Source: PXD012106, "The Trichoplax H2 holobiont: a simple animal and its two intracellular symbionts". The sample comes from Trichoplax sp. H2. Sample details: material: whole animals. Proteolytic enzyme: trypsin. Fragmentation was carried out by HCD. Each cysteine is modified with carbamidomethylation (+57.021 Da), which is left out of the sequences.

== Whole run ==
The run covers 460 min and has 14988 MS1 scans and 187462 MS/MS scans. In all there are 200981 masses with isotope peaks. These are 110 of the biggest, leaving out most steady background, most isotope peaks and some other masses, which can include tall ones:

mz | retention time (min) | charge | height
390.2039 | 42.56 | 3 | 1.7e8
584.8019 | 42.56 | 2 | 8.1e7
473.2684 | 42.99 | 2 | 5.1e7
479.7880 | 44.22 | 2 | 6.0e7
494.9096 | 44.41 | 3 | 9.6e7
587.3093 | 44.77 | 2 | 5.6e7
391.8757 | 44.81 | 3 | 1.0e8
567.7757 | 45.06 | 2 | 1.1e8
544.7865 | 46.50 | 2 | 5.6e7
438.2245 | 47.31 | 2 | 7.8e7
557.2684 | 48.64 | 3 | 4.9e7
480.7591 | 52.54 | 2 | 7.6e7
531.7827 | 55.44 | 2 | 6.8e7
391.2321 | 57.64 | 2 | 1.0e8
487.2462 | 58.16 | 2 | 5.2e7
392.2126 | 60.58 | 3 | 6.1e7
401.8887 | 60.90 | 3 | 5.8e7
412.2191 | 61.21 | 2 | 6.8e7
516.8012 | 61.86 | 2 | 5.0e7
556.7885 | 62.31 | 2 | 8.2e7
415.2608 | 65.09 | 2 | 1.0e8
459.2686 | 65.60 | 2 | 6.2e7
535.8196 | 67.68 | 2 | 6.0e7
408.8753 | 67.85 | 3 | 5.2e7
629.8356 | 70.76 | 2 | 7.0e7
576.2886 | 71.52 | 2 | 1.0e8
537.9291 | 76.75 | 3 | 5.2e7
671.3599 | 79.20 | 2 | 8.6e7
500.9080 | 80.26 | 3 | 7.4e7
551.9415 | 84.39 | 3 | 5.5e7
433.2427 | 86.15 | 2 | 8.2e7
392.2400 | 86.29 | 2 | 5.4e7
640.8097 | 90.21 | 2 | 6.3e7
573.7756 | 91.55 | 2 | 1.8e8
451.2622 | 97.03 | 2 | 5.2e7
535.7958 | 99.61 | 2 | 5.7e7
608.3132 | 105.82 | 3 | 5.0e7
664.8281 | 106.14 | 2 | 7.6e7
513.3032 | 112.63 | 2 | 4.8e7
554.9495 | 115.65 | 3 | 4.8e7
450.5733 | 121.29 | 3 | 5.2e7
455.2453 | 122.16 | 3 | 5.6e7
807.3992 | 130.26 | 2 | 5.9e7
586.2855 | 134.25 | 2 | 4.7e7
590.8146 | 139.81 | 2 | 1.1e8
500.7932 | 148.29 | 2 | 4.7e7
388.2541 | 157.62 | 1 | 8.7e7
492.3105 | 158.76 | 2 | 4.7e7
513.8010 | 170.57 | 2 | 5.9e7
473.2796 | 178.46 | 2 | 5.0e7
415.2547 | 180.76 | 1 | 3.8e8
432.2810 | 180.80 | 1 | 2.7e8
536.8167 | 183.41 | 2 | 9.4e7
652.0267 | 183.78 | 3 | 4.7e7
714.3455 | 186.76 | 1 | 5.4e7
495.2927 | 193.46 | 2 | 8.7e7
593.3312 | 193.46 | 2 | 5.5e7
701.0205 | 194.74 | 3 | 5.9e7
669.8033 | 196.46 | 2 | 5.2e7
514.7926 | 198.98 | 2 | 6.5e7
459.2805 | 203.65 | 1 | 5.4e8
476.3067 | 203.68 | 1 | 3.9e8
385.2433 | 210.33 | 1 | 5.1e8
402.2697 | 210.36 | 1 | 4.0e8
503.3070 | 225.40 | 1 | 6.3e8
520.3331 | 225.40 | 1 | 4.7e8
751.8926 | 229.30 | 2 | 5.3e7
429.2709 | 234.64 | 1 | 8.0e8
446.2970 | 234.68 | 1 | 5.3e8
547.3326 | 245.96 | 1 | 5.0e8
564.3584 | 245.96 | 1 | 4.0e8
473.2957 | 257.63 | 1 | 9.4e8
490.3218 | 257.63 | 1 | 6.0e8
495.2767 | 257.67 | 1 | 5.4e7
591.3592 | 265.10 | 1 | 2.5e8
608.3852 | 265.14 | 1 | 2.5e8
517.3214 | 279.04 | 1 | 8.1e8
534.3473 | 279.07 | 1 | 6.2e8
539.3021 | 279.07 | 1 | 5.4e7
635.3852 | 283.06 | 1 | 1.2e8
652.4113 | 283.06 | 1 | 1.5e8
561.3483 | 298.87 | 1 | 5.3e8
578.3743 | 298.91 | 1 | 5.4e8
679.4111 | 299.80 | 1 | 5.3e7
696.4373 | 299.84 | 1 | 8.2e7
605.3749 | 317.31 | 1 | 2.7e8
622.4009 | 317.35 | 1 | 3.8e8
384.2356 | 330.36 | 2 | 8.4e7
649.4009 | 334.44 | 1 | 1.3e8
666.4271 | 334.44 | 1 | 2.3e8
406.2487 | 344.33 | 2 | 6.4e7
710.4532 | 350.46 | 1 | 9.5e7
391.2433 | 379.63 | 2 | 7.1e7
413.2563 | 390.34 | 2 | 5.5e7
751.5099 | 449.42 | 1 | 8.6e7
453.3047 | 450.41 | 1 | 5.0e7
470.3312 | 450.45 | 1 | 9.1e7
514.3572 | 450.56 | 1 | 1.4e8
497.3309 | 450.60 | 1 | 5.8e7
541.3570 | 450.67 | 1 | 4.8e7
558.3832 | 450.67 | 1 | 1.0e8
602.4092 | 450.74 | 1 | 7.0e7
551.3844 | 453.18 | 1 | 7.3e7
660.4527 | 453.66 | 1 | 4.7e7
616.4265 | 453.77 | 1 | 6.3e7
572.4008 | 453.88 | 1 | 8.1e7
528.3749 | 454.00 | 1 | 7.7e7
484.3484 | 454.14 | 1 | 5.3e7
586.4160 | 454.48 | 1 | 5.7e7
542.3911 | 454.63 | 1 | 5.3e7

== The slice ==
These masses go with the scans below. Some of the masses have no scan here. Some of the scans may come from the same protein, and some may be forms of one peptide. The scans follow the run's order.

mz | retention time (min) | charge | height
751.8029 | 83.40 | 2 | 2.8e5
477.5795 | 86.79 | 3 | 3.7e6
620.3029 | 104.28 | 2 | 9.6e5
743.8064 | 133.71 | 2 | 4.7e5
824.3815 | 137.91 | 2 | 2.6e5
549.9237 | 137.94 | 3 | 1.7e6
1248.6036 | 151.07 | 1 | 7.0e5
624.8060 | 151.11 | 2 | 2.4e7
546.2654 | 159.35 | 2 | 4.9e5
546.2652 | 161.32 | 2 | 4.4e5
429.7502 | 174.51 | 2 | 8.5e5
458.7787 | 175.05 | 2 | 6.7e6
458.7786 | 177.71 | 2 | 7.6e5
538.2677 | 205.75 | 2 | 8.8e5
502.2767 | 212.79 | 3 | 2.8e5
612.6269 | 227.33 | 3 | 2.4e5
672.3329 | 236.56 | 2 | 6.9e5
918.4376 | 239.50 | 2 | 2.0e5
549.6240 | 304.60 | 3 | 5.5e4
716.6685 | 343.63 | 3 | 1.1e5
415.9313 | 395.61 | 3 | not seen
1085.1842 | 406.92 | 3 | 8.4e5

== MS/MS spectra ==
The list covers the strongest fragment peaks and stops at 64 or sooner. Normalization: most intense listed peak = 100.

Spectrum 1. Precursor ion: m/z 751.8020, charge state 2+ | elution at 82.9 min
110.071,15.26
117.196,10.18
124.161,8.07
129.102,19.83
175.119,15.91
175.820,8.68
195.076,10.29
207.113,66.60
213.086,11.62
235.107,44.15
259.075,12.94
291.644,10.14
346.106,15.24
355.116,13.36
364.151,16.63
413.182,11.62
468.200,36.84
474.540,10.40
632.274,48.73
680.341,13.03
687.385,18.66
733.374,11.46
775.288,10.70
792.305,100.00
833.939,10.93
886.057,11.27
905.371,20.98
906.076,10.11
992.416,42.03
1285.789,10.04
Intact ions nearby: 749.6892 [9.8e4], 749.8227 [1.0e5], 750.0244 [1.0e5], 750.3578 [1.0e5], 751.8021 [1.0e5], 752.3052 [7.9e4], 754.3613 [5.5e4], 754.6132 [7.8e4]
Labelled peaks: {"y1": 175.119, "y5": 632.274, "y6": 792.305, "y8": 992.416, "b2": 235.107, "b3": 364.151, "a2": 207.113}
Sequences that fit:
* SFEM[+15.9949]SICDNNNR 99%

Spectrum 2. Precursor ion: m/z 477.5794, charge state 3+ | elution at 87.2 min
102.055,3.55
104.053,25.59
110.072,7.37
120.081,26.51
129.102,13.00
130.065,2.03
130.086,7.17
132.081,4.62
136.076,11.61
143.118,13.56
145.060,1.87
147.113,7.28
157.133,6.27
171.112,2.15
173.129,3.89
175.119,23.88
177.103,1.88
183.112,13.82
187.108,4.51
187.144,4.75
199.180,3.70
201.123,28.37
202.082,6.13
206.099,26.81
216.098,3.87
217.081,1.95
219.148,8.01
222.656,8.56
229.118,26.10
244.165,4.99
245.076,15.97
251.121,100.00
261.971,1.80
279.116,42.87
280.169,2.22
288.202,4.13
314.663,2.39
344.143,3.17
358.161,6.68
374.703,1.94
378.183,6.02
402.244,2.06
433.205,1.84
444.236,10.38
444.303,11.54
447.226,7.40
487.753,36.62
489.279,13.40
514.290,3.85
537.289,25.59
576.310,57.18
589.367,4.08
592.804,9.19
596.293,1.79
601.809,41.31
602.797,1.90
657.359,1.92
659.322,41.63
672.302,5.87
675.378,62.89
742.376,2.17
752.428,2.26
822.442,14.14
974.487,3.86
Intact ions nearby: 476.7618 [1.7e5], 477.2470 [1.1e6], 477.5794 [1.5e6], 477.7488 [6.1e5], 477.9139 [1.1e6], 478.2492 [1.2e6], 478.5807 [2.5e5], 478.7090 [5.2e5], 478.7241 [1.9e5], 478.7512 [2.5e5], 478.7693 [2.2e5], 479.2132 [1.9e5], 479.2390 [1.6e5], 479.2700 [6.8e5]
Labelled peaks: {"y1": 175.119, "y2": 288.202, "y3": 444.303, "y3^2": 222.656, "y4^2": 280.169, "y8^2": 444.236, "y9^2": 487.753, "y10^2": 537.289, "y11^2": 601.809, "y12^2": 659.322, "b2": 229.118, "b3": 358.161, "y6-17": 742.376, "y11-18^2": 592.804, "a2": 201.123, "internal SGA": 216.098, "internal DEV": 344.143, "immonium E": 102.055}
Sequences that fit:
* IDEVSGAAEDRLR 99%

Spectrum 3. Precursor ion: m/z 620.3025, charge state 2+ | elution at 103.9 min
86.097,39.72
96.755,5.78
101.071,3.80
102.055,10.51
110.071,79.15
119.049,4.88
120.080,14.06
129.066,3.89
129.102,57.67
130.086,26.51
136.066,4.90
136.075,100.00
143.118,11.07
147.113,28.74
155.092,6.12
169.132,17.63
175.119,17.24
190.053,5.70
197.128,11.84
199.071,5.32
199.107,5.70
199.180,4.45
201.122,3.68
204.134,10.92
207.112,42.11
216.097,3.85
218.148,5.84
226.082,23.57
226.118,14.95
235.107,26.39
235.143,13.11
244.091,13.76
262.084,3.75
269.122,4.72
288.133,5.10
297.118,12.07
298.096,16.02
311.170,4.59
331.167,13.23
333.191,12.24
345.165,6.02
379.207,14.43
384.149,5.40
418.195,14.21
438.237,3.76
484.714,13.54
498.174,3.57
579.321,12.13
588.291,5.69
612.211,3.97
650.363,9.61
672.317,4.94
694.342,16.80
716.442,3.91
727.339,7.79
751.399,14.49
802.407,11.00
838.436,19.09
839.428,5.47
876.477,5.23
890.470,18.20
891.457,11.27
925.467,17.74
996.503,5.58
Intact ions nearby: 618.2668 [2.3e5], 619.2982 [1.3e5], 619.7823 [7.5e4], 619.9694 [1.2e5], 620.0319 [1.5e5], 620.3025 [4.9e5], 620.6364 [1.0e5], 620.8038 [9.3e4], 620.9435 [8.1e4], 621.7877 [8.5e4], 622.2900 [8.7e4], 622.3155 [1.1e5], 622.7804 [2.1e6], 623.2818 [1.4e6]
Labelled peaks: {"y1": 175.119, "y3": 379.207, "y5": 579.321, "y6": 650.363, "y7": 751.399, "y8": 838.436, "y9": 925.467, "y10": 996.503, "b2": 244.091, "b2-18": 226.082, "b3-18": 297.118, "b4-18": 384.149, "a1": 102.055, "a2": 216.097, "immonium L/I": 86.097, "immonium F": 120.080}
Sequences that fit:
* ENASSTASLGFR 99%

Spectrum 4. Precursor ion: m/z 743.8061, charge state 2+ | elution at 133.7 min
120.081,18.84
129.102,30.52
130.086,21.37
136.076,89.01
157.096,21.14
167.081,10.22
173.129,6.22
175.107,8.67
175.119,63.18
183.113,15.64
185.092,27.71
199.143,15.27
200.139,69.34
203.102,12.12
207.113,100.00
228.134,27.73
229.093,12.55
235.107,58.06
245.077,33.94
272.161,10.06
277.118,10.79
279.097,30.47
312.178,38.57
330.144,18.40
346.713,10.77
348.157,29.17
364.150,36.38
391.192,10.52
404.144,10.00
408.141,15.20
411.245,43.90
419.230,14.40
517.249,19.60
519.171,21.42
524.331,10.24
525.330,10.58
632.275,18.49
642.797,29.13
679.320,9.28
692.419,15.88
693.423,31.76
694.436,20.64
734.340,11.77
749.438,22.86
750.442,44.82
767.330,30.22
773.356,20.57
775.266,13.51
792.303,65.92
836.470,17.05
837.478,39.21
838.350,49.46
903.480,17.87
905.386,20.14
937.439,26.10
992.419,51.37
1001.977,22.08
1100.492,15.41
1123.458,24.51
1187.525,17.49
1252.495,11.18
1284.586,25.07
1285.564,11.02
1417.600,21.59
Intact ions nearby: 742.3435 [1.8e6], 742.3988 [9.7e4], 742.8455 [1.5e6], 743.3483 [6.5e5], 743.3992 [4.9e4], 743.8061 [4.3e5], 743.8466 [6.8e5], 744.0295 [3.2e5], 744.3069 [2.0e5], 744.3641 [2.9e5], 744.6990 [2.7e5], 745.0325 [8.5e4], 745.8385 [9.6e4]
Compared with scan 1, this peptide measures about 15.99 Da lighter. Shared peaks include that scan's b2, b3, y1, y5, y6 and y8.
Labelled peaks: {"y1": 175.119, "y4": 517.249, "y5": 632.275, "y6": 792.303, "y7": 905.386, "y8": 992.419, "y9": 1123.458, "y10": 1252.495, "b2": 235.107, "b3": 364.150, "a2": 207.113, "immonium F": 120.081}
Sequences that fit:
* SFEMSICDNNNR 99%

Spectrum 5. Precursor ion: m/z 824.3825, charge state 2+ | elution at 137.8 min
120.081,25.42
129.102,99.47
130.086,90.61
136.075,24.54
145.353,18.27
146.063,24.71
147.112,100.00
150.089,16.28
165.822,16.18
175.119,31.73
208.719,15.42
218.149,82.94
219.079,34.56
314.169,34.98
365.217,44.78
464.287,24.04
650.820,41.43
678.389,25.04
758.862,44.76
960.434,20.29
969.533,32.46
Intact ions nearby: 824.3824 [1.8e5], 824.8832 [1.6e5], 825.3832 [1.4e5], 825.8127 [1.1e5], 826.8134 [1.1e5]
Labelled peaks: {"y1": 147.112, "y2": 218.149, "y3": 365.217, "y4": 464.287, "y6": 678.389, "y8": 969.533, "y11^2": 650.820, "y13^2": 758.862, "b2": 219.079, "y1-18": 129.102, "y1-17": 130.086, "internal DVV": 314.169, "immonium F": 120.081, "immonium Y": 136.075}
Sequences that fit:
* MSESDEYKDVVFAK 99%

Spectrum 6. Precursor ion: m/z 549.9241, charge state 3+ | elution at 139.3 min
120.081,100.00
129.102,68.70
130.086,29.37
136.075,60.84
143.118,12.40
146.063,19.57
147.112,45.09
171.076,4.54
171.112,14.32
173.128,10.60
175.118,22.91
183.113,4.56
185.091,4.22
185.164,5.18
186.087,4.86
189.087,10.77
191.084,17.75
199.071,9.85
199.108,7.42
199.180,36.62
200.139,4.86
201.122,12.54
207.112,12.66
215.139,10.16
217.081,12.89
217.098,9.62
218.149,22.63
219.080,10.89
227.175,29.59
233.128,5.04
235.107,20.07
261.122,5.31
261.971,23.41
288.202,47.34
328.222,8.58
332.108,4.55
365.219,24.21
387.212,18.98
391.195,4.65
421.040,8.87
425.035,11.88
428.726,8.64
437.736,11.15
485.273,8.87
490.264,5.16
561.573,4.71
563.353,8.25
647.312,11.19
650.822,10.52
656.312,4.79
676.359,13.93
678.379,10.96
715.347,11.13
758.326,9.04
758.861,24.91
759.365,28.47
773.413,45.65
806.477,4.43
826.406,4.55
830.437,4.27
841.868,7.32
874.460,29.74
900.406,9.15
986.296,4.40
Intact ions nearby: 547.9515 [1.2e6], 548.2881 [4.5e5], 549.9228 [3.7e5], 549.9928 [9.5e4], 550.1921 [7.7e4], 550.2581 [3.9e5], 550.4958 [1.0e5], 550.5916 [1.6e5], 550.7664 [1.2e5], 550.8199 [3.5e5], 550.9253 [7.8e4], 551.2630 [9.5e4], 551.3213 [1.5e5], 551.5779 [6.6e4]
Same neutral mass as scan 5, in a different charge state, but 2 min later. Shared peaks include that scan's b2, y1, y2, y3, y6, y11^2 and y13^2.
Labelled peaks: {"y1": 147.112, "y2": 218.149, "y3": 365.219, "y3^2": 183.113, "y5": 563.353, "y6": 678.379, "y7": 806.477, "y8^2": 485.273, "y11^2": 650.822, "y12^2": 715.347, "y13^2": 758.861, "b2": 219.080, "y1-18": 129.102, "y1-17": 130.086, "y2-18": 200.139, "y2-17": 201.122, "a2": 191.084, "internal ESD": 332.108, "immonium F": 120.081, "immonium Y": 136.075, "y13^2+i": 759.365}
Sequences that fit:
* MSESDEYKDVVFAK 99%
Probably co-isolated: LITPSVVSER/2 at m/z 550.82, with y1 175.118, b2 227.175, b3 328.222, y3 391.195, y4 490.264, y6 676.359, y7 773.413, y8 874.460

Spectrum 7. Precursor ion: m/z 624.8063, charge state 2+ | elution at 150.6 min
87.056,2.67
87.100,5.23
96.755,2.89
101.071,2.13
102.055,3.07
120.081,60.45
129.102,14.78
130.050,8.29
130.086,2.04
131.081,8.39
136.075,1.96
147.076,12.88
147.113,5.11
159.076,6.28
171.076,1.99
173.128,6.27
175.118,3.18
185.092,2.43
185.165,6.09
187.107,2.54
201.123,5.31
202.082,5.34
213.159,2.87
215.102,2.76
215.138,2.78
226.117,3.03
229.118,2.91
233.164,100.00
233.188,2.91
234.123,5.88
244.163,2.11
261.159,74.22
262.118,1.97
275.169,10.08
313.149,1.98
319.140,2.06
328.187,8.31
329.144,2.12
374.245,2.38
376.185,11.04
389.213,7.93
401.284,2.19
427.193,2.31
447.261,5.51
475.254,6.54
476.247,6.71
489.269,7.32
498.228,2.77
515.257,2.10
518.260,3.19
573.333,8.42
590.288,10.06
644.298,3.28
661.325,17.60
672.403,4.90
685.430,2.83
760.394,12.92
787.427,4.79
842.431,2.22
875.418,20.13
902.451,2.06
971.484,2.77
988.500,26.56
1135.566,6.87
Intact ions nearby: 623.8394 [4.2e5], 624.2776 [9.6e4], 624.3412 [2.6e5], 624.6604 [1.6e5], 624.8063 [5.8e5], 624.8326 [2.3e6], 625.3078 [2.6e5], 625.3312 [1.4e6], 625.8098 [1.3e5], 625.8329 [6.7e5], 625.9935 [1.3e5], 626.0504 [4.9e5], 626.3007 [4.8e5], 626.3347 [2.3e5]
Labelled peaks: {"y1": 175.118, "y3": 401.284, "y5": 573.333, "y6": 672.403, "y7": 787.427, "y8": 902.451, "b2": 159.076, "y6-17^2": 328.187, "y9-18": 971.484, "b4-18": 329.144, "a2": 131.081}
Sequences that fit:
* SATSDDVGDILR 90%
Probably co-isolated: IFLDVANSNKQ/2 at m/z 624.83, with y1 147.076, b2 261.159, y2 275.169, b3 374.245, y3 389.213, y4 476.247, b4 489.269, y5 590.288, y6 661.325, y7 760.394, y8 875.418, y9 988.500, y10 1135.566

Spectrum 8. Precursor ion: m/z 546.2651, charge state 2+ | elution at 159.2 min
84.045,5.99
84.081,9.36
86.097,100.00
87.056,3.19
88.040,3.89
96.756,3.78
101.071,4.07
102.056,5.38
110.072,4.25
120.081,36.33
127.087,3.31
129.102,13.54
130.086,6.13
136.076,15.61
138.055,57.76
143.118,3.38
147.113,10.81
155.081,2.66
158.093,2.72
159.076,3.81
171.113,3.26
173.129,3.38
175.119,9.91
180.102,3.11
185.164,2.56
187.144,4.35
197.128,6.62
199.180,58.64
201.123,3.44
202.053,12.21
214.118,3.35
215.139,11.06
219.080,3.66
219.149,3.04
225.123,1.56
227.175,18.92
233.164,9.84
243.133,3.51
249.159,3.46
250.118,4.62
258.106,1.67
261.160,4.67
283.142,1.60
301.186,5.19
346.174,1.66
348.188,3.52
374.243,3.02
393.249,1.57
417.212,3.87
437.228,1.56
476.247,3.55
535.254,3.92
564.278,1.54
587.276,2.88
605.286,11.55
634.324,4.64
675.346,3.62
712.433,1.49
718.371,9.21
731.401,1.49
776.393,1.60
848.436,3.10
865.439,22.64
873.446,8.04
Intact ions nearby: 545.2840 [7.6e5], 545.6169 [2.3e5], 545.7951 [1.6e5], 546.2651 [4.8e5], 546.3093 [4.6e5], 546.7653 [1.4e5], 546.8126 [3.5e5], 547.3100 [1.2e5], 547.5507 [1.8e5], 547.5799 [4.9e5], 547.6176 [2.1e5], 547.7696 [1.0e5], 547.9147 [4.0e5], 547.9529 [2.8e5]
Labelled peaks: {"y1": 147.113, "y5": 675.346, "y6": 776.393, "y7": 873.446, "y7^2": 437.228, "b2": 219.080, "y1-18": 129.102, "y1-17": 130.086, "b2-64": 155.081, "immonium K-17": 84.081, "immonium F": 120.081, "immonium Y": 136.076}
Sequences that fit:
* AM[+15.9949]PTFAFYK 99%

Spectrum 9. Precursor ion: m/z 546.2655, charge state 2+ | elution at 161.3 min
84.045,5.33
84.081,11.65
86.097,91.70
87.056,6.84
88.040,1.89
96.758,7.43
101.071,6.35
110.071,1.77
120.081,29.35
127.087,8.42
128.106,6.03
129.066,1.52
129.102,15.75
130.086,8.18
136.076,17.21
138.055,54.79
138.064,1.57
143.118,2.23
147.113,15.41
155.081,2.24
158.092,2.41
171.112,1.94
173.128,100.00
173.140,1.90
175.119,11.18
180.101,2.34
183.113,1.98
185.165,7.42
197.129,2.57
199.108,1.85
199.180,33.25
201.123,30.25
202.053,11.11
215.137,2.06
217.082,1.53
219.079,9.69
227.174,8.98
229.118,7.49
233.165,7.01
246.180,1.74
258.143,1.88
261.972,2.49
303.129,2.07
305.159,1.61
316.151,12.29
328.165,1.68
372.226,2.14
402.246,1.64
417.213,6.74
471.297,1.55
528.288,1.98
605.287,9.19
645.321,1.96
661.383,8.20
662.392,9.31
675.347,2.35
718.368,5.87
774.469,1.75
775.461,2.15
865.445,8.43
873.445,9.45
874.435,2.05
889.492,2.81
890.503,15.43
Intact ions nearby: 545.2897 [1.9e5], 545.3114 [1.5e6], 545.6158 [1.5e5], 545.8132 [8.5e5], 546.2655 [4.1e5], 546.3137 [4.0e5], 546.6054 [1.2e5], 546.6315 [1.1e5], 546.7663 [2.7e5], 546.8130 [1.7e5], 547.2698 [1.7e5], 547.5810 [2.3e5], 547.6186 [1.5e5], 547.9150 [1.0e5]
Same precursor as scan 8, but 2 min later. The peaks in common include scan 8's b2, y1, y5 and y7.
Labelled peaks: {"y1": 147.113, "y4": 528.288, "y5": 675.347, "y7": 873.445, "b2": 219.079, "y1-18": 129.102, "y1-17": 130.086, "b2-64": 155.081, "immonium K-17": 84.081, "immonium F": 120.081, "immonium Y": 136.076}
Sequences that fit:
* AM[+15.9949]PTFAFYK 90%

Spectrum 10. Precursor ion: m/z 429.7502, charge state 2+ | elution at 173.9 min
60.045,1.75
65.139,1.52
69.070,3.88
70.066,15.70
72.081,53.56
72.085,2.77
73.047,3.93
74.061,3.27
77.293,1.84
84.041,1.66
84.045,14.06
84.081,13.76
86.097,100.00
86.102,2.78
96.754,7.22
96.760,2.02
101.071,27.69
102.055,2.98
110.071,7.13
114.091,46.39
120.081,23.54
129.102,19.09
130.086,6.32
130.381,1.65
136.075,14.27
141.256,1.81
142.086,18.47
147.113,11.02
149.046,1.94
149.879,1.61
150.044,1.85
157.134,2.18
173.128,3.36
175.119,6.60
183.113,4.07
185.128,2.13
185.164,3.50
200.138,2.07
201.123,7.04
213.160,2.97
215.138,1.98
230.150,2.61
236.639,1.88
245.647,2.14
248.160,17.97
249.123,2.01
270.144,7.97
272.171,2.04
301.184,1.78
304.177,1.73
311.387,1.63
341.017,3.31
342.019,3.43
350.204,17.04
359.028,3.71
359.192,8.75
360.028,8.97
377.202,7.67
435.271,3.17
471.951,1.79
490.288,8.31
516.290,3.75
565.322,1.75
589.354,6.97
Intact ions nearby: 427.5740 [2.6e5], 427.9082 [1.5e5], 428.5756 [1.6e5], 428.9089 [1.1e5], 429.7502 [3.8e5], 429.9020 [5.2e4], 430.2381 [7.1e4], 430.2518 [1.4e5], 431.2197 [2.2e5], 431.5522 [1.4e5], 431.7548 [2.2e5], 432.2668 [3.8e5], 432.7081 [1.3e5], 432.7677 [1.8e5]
Labelled peaks: {"y1": 147.113, "y2": 248.160, "y3": 377.202, "y4": 490.288, "y4^2": 245.647, "y5": 589.354, "b1": 142.086, "b2": 270.144, "y1-18": 129.102, "y1-17": 130.086, "y2-18": 230.150, "y3-18": 359.192, "y4-18^2": 236.639, "y6-18^2": 350.204, "a1": 114.091, "internal VI-28": 185.164, "internal VI": 213.160, "immonium V": 72.081, "immonium T": 74.061, "immonium E-18": 84.045, "immonium K-17": 84.081, "immonium L/I": 86.097, "immonium Q": 101.071, "immonium E": 102.055}
Sequences that fit:
* [+42.0106]-VQVIETK 99%

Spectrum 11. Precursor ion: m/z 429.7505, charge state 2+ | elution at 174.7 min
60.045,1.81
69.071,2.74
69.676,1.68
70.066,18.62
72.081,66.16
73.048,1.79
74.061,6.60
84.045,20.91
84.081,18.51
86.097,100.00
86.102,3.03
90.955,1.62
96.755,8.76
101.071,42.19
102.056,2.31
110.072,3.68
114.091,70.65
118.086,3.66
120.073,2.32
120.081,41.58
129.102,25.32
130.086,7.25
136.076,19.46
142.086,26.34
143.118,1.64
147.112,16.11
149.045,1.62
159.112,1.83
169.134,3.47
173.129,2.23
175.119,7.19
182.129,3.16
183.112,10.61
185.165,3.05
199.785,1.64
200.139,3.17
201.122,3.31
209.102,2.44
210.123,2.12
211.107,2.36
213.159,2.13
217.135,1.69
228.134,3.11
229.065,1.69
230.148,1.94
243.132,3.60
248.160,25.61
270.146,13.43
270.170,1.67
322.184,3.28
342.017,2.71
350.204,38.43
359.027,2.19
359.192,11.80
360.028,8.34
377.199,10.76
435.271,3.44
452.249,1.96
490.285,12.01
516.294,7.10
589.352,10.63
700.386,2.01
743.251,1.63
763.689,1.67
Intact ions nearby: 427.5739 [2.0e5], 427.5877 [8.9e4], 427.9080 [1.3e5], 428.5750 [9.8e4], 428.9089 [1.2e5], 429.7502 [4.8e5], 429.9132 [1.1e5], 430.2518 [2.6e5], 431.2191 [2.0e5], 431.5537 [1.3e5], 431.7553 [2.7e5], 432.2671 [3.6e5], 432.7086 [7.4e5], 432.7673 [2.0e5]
Same precursor as scan 10. Shared peaks include scan 10's b1, b2, y1, y2, y3, y4 and y5.
Labelled peaks: {"y1": 147.112, "y2": 248.160, "y3": 377.199, "y4": 490.285, "y5": 589.352, "b1": 142.086, "b2": 270.146, "y1-18": 129.102, "y1-17": 130.086, "y2-18": 230.148, "y3-18": 359.192, "y6-17": 700.386, "y6-18^2": 350.204, "a1": 114.091, "internal VI-28": 185.165, "internal QV-28": 200.139, "internal VI": 213.159, "internal QV": 228.134, "internal IE": 243.132, "immonium V": 72.081, "immonium T": 74.061, "immonium E-18": 84.045, "immonium K-17": 84.081, "immonium L/I": 86.097, "immonium Q": 101.071, "immonium E": 102.056}
Sequences that fit:
* [+42.0106]-VQVIETK 99%

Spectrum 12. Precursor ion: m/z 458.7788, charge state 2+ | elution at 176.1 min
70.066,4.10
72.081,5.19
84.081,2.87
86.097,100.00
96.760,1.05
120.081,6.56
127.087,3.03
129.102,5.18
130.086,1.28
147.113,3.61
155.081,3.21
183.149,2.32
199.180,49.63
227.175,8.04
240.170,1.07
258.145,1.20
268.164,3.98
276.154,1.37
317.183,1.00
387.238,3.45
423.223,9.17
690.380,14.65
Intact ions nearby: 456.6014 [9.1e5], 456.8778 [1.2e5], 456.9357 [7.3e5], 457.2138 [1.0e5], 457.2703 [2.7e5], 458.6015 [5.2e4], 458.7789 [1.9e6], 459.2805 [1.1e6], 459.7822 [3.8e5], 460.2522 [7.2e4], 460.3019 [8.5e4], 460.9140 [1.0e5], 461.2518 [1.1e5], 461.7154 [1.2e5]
Labelled peaks: {"y1": 147.113, "y2": 276.154, "y3": 423.223, "y5^2": 317.183, "y6": 690.380, "b2": 227.175, "y1-18": 129.102, "y1-17": 130.086, "y2-18": 258.145, "a2": 199.180, "internal GP-28": 127.087, "internal GP": 155.081, "internal IGP": 268.164, "immonium P": 70.066, "immonium K-17": 84.081, "immonium L/I": 86.097, "immonium F": 120.081}
Sequences that fit:
* LIGPIFEK 99%

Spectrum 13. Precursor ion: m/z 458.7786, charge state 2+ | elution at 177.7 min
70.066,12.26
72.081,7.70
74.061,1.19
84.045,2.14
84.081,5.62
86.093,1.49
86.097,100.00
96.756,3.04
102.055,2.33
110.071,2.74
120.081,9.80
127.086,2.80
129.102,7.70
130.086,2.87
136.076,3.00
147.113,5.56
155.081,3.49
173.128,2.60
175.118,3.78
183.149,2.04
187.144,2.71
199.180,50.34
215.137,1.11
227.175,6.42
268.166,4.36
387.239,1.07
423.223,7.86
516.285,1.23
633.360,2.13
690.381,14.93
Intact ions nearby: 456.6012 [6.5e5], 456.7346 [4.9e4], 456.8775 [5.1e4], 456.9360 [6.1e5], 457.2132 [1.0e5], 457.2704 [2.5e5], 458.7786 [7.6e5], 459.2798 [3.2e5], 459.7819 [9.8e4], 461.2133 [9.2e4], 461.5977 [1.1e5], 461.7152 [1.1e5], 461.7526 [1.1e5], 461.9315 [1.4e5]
The same precursor as scan 12, but 2 min later. Shared peaks include scan 12's b2, y1, y3 and y6.
Labelled peaks: {"y1": 147.113, "y3": 423.223, "y5": 633.360, "y6": 690.381, "b2": 227.175, "y1-18": 129.102, "y1-17": 130.086, "a2": 199.180, "internal GP-28": 127.086, "internal GP": 155.081, "internal IGP": 268.166, "immonium P": 70.066, "immonium E-18": 84.045, "immonium K-17": 84.081, "immonium L/I": 86.097, "immonium E": 102.055, "immonium F": 120.081}
Sequences that fit:
* LIGPIFEK 99%

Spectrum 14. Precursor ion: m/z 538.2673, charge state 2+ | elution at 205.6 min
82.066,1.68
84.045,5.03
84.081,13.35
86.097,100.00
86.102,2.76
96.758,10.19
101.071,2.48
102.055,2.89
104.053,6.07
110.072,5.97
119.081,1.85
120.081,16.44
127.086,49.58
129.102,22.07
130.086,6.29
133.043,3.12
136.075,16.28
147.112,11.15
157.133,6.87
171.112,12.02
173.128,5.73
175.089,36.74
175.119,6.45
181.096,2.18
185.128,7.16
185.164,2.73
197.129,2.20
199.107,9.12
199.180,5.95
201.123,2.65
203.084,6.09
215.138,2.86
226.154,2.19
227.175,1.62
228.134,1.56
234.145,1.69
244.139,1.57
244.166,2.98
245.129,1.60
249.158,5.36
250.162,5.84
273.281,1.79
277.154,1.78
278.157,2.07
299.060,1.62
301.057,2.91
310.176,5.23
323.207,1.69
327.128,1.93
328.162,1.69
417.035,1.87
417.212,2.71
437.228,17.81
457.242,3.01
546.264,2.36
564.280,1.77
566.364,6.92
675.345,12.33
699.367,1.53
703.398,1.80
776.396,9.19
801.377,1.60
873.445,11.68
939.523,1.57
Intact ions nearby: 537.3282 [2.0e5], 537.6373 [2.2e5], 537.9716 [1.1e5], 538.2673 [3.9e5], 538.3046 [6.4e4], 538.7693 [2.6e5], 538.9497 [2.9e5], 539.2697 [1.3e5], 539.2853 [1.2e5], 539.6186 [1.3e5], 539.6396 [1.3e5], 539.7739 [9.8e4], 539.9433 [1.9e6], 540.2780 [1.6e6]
Compared with scan 8, this peptide measures about 16.00 Da lighter. Recurring here: scan 8's y1, y5, y6, y7 and y7^2. Shifted by that mass: scan 8's b2 to 203.084.
Labelled peaks: {"y1": 147.112, "y2": 310.176, "y3": 457.242, "y5": 675.345, "y6": 776.396, "y7": 873.445, "y7^2": 437.228, "b2": 203.084, "y1-18": 129.102, "y1-17": 130.086, "a2": 175.089, "internal PTFA": 417.212, "internal PTFAF": 564.280, "immonium K-17": 84.081, "immonium M": 104.053, "immonium F": 120.081, "immonium Y": 136.075}
Sequences that fit:
* AMPTFAFYK 99%

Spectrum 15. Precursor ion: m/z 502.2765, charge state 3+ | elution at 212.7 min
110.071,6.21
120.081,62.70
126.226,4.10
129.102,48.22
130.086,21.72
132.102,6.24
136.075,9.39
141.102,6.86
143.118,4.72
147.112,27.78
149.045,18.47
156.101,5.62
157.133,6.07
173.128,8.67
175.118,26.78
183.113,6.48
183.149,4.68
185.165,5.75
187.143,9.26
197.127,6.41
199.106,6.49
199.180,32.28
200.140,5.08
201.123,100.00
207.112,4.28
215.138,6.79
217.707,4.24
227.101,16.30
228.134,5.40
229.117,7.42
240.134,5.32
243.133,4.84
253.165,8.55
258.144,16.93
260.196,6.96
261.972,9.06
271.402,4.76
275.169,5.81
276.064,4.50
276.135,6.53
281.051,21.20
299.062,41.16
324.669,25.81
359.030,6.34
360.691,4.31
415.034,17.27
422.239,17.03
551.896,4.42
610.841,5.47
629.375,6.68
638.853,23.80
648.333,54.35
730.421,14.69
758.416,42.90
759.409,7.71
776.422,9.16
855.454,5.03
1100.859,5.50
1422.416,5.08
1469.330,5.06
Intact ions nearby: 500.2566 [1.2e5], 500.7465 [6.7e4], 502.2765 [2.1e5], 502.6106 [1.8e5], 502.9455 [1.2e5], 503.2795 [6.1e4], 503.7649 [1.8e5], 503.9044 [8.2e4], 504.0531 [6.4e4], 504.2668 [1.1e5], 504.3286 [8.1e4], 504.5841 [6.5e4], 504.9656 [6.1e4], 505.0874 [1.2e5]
Labelled peaks: {"y1": 147.112, "y2": 275.169, "y3": 422.239, "y5": 648.333, "y5^2": 324.669, "y10^2": 638.853, "b2": 229.117, "b6": 758.416, "y1-18": 129.102, "y1-17": 130.086, "y2-17": 258.144, "a2": 201.123, "a6": 730.421, "internal VP": 197.127, "internal PE-28": 199.106, "internal PE": 227.101, "internal FQ": 276.135, "immonium F": 120.081, "immonium Y": 136.075}
Sequences that fit:
* DILRPYVPEFQK 99%

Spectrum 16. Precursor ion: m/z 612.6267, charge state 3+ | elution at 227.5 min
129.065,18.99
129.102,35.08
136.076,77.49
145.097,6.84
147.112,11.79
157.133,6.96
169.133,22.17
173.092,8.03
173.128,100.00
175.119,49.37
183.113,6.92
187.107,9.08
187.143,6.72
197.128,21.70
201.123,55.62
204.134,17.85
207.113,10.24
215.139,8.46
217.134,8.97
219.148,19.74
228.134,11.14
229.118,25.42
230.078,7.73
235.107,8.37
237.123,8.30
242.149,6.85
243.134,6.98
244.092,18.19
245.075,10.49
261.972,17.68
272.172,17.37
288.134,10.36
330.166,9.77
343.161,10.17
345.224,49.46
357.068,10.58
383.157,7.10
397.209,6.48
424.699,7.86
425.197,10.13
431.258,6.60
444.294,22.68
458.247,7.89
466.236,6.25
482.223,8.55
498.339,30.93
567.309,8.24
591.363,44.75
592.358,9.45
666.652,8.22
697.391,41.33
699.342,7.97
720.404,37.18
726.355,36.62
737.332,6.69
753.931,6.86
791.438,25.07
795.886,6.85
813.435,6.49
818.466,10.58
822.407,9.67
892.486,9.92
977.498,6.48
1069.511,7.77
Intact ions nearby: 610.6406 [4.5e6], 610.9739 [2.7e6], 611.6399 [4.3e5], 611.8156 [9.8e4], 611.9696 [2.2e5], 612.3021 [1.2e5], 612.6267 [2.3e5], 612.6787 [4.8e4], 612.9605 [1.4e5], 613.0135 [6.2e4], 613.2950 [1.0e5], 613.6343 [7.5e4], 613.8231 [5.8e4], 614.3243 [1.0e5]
Labelled peaks: {"y1": 175.119, "y3": 345.224, "y4": 444.294, "y5": 591.363, "y6": 720.404, "y7": 791.438, "y8": 892.486, "b2": 229.118, "a2": 201.123}
Sequences that fit:
* IDVDENEETAEFVGIR 99%

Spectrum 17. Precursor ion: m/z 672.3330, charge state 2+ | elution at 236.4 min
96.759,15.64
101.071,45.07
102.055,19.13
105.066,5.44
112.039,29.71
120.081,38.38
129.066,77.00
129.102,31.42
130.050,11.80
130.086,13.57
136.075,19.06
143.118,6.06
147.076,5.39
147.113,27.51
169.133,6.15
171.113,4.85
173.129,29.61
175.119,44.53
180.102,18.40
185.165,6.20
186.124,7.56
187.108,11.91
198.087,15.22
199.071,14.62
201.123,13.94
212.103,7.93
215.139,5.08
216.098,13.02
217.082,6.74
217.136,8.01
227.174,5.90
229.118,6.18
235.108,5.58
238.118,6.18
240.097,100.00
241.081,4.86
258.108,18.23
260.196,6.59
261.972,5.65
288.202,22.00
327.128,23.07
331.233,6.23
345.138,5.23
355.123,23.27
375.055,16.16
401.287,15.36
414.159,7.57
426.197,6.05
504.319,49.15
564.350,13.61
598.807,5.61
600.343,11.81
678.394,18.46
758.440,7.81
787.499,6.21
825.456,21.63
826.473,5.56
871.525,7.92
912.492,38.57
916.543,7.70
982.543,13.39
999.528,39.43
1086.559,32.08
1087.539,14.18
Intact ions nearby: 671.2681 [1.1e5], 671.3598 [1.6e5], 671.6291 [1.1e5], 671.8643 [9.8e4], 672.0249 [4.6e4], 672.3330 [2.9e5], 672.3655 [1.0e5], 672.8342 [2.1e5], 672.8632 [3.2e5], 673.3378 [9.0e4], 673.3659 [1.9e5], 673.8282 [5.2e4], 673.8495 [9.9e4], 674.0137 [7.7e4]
Labelled peaks: {"y1": 175.119, "y2": 288.202, "y3": 401.287, "y4": 564.350, "y5": 678.394, "y6": 825.456, "y7": 912.492, "y8": 999.528, "y9": 1086.559, "b1": 130.050, "b2": 258.108, "b3": 345.138, "y10-18^2": 598.807, "b2-18": 240.097, "b2-17": 241.081, "b3-18": 327.128, "b4-18": 414.159, "a1": 102.055, "internal QS-18": 198.087, "internal QS": 216.098, "internal II": 227.174, "internal SF": 235.108, "immonium Q": 101.071, "immonium F": 120.081, "immonium Y": 136.075}
Sequences that fit:
* [+42.0106]-SQSSSFNYIIR 99%

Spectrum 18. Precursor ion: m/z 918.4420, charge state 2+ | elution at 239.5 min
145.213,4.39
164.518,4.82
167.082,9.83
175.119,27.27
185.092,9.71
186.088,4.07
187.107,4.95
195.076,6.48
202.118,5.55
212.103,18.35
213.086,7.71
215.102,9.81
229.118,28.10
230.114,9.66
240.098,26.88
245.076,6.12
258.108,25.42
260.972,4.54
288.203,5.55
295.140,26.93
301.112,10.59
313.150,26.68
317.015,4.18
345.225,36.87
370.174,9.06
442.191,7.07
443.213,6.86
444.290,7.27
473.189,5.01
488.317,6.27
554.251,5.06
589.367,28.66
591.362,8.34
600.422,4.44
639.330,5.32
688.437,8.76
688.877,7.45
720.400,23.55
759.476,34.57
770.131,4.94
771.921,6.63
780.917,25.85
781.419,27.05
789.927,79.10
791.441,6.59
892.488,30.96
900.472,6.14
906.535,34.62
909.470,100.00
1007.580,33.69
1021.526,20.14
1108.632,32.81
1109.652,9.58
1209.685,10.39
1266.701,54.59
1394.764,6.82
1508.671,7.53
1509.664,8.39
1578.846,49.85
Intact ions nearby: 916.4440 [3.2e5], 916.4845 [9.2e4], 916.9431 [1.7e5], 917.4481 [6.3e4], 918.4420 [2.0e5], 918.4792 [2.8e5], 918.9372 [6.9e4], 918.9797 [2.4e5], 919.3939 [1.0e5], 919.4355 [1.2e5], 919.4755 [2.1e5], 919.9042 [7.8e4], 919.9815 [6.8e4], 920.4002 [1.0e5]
Same neutral mass as scan 16, in a different charge state, but 12 min later. Shared peaks include scan 16's b2, y1, y3, y4, y5, y6, y7 and y8.
Labelled peaks: {"y1": 175.119, "y2": 288.203, "y3": 345.225, "y4": 444.290, "y5": 591.362, "y6": 720.400, "y7": 791.441, "y8": 892.488, "y9": 1021.526, "y13": 1508.671, "b2": 229.118, "b4": 443.213, "b5-18": 554.251, "y13+i": 1509.664}
Sequences that fit:
* IDVDENEETAEFVGIR 90%

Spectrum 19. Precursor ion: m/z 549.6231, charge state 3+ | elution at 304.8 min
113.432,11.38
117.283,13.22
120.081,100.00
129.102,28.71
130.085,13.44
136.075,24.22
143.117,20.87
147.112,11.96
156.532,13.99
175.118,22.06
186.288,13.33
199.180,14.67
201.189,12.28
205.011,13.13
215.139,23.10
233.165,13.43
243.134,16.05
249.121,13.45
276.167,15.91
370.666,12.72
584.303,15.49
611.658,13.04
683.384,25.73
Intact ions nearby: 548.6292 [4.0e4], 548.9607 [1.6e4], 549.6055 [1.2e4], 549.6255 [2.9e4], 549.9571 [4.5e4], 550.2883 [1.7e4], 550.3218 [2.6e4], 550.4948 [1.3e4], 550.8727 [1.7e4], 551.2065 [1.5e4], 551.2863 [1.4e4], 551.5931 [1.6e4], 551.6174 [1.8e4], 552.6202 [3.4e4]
Labelled peaks: none made
Sequences that fit: unknown

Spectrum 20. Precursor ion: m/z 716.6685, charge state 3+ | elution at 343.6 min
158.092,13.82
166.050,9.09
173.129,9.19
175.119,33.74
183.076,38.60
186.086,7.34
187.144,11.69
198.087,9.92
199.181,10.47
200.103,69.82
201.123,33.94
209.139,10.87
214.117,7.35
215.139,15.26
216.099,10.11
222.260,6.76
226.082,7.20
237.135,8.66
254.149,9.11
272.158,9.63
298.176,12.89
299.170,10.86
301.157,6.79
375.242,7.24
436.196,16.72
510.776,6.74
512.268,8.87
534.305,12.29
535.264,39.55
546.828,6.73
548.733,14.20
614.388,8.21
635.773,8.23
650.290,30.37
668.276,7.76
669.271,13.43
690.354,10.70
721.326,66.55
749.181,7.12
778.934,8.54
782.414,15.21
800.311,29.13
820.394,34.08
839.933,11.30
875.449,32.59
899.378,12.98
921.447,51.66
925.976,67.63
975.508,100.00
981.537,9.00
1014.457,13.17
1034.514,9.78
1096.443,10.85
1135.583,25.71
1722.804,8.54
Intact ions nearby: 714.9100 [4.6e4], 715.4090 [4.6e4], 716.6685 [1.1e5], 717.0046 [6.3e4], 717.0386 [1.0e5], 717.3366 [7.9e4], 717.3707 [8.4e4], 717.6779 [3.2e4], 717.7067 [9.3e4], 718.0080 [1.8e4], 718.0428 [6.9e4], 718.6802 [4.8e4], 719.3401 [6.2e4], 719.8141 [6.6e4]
Labelled peaks: none made
Sequences that fit: unassigned

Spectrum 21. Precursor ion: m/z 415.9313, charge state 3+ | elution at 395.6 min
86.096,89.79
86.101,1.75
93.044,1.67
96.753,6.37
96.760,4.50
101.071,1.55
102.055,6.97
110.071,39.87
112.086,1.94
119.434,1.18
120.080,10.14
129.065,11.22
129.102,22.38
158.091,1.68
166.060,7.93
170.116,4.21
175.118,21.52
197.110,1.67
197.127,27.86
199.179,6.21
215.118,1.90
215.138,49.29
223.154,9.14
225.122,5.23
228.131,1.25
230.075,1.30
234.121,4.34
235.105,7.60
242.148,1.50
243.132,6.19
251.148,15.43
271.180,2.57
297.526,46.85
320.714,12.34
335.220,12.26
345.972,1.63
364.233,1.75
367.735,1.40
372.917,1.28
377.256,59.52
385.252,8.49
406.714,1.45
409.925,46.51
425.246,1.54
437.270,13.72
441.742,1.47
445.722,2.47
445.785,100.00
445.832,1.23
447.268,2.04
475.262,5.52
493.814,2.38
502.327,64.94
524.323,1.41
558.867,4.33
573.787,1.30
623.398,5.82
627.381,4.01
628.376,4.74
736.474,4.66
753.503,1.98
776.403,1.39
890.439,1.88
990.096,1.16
Labelled peaks: {"y1": 175.118, "y3": 385.252, "y4^2": 271.180, "y5^2": 320.714, "y6": 753.503, "y6^2": 377.256, "y7^2": 445.785, "y7^3": 297.526, "y8^2": 502.327, "y8^3": 335.220, "y9^2": 558.867, "y9^3": 372.917, "b2": 243.132, "y1-17": 158.091, "y4-17": 524.323, "y5-17": 623.398, "y6-17": 736.474, "y7-17^2": 437.270, "y8-17^2": 493.814, "b2-18": 225.122, "b4-18": 475.262, "a1": 102.055, "a2": 215.138, "p-18^3": 409.925, "internal IH-28": 223.154, "internal IH": 251.148, "internal IIH": 364.233, "immonium L/I": 86.096, "immonium H": 110.071, "immonium R-17": 112.086}
Sequences that fit:
* EIIHLVRPLR 99%

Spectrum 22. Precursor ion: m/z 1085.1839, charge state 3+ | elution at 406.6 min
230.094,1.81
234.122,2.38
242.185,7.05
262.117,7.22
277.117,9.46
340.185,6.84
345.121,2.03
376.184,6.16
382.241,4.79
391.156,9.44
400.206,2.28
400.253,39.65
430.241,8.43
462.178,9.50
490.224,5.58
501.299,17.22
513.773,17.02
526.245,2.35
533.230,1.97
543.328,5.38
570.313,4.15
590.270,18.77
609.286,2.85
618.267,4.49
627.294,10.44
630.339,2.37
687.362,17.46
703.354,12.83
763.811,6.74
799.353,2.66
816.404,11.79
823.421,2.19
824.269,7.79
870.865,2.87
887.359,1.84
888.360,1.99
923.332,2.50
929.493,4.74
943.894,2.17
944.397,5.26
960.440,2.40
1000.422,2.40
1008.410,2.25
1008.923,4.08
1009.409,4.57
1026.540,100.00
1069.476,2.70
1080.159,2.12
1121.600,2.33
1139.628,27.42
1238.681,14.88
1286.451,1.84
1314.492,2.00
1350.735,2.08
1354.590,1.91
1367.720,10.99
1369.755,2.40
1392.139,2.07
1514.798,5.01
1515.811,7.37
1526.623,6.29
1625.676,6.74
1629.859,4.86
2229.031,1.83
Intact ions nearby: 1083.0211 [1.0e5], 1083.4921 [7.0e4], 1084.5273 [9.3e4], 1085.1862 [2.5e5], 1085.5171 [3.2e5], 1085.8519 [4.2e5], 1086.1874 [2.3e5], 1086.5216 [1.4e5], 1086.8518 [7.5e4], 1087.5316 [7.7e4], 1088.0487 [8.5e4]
Labelled peaks: {"y4": 400.253, "y5": 501.299, "y6": 630.339, "y7": 687.362, "y8": 816.404, "y9": 929.493, "y10": 1026.540, "y10^2": 513.773, "y11": 1139.628, "y11^2": 570.313, "y12": 1238.681, "y13": 1367.720, "y14": 1514.798, "b2": 242.185, "b5": 543.328, "b6": 703.354, "b8": 960.440, "b13": 1526.623, "b13^2": 763.811, "b14": 1625.676, "b16^2": 943.894, "b17^2": 1008.410, "y4-18": 382.241, "y11-18": 1121.600, "internal NF-28": 234.122, "internal NF": 262.117, "internal FE": 277.117, "internal PLE": 340.185, "internal PCS": 345.121, "internal FEV": 376.184, "internal NFE": 391.156, "internal KGPF": 430.241, "internal GPFC": 462.178, "internal VNFE": 490.224, "internal PLEGE": 526.245, "internal PLEGET": 627.294, "y14+i": 1515.811}
Sequences that fit:
* IKGPFCPCSCFGDVNFEVLPLEGETPVGK 99%

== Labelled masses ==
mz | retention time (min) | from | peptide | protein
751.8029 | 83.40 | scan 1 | SFEM[+15.9949]SICDNNNR | Phospholipid scramblase (B3RTR2)
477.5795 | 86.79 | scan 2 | IDEVSGAAEDRLR | Thioredoxin (B3SC05)
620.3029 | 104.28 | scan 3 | ENASSTASLGFR | Kinase (B3RYT3)
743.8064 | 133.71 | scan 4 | SFEMSICDNNNR | Phospholipid scramblase (B3RTR2)
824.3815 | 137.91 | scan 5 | MSESDEYKDVVFAK | Thioredoxin (B3SC05)
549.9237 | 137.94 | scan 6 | MSESDEYKDVVFAK | Thioredoxin (B3SC05)
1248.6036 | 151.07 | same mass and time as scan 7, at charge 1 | SATSDDVGDILR | N-acetyltransferase domain-containing protein (B3RI51)
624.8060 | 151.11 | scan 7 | SATSDDVGDILR | N-acetyltransferase domain-containing protein (B3RI51)
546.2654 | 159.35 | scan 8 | AM[+15.9949]PTFAFYK | Thioredoxin (B3SC05)
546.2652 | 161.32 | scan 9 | AM[+15.9949]PTFAFYK | Thioredoxin (B3SC05)
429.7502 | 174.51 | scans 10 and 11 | [+42.0106]-VQVIETK | Thioredoxin (B3SC05)
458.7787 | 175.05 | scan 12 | LIGPIFEK | Thioredoxin (B3SC05)
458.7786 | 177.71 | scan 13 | LIGPIFEK | Thioredoxin (B3SC05)
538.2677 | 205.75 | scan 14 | AMPTFAFYK | Thioredoxin (B3SC05)
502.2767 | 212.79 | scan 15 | DILRPYVPEFQK | Kinase (B3RYT3)
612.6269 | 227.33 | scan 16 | IDVDENEETAEFVGIR | Thioredoxin (B3SC05)
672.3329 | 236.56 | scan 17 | [+42.0106]-SQSSSFNYIIR | N-acetyltransferase domain-containing protein (B3RI51)
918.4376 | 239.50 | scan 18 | IDVDENEETAEFVGIR | Thioredoxin (B3SC05)
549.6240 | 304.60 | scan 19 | unknown | -
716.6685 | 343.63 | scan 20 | unknown | -
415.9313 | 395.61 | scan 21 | EIIHLVRPLR | Phospholipid scramblase (B3RTR2)
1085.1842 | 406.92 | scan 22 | IKGPFCPCSCFGDVNFEVLPLEGETPVGK | Phospholipid scramblase (B3RTR2)

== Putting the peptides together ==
- Scans 1, 4, 21 and 22: 3 peptides of Phospholipid scramblase (TRIADDRAFT_24205, B3RTR2, Trichoplax adhaerens). These scans cover residues 74-95 and 145-173 of its 229 residues.
- Scans 2, 5, 6, 8, 9, 10, 11, 12, 13, 14, 16 and 18: 6 peptides of Thioredoxin (TRIADDRAFT_64378, B3SC05, Trichoplax adhaerens). These scans cover residues 2-8, 37-83 and 88-100 of its 107 residues.
- Scans 3 and 15: 2 peptides of Kinase (TRIADDRAFT_27232, B3RYT3, Trichoplax adhaerens). These scans cover residues 53-64 and 148-159 of its 343 residues.
- Scans 7 and 17: 2 peptides of N-acetyltransferase domain-containing protein (TRIADDRAFT_51268, B3RI51, Trichoplax adhaerens). These scans cover residues 2-24 of its 166 residues.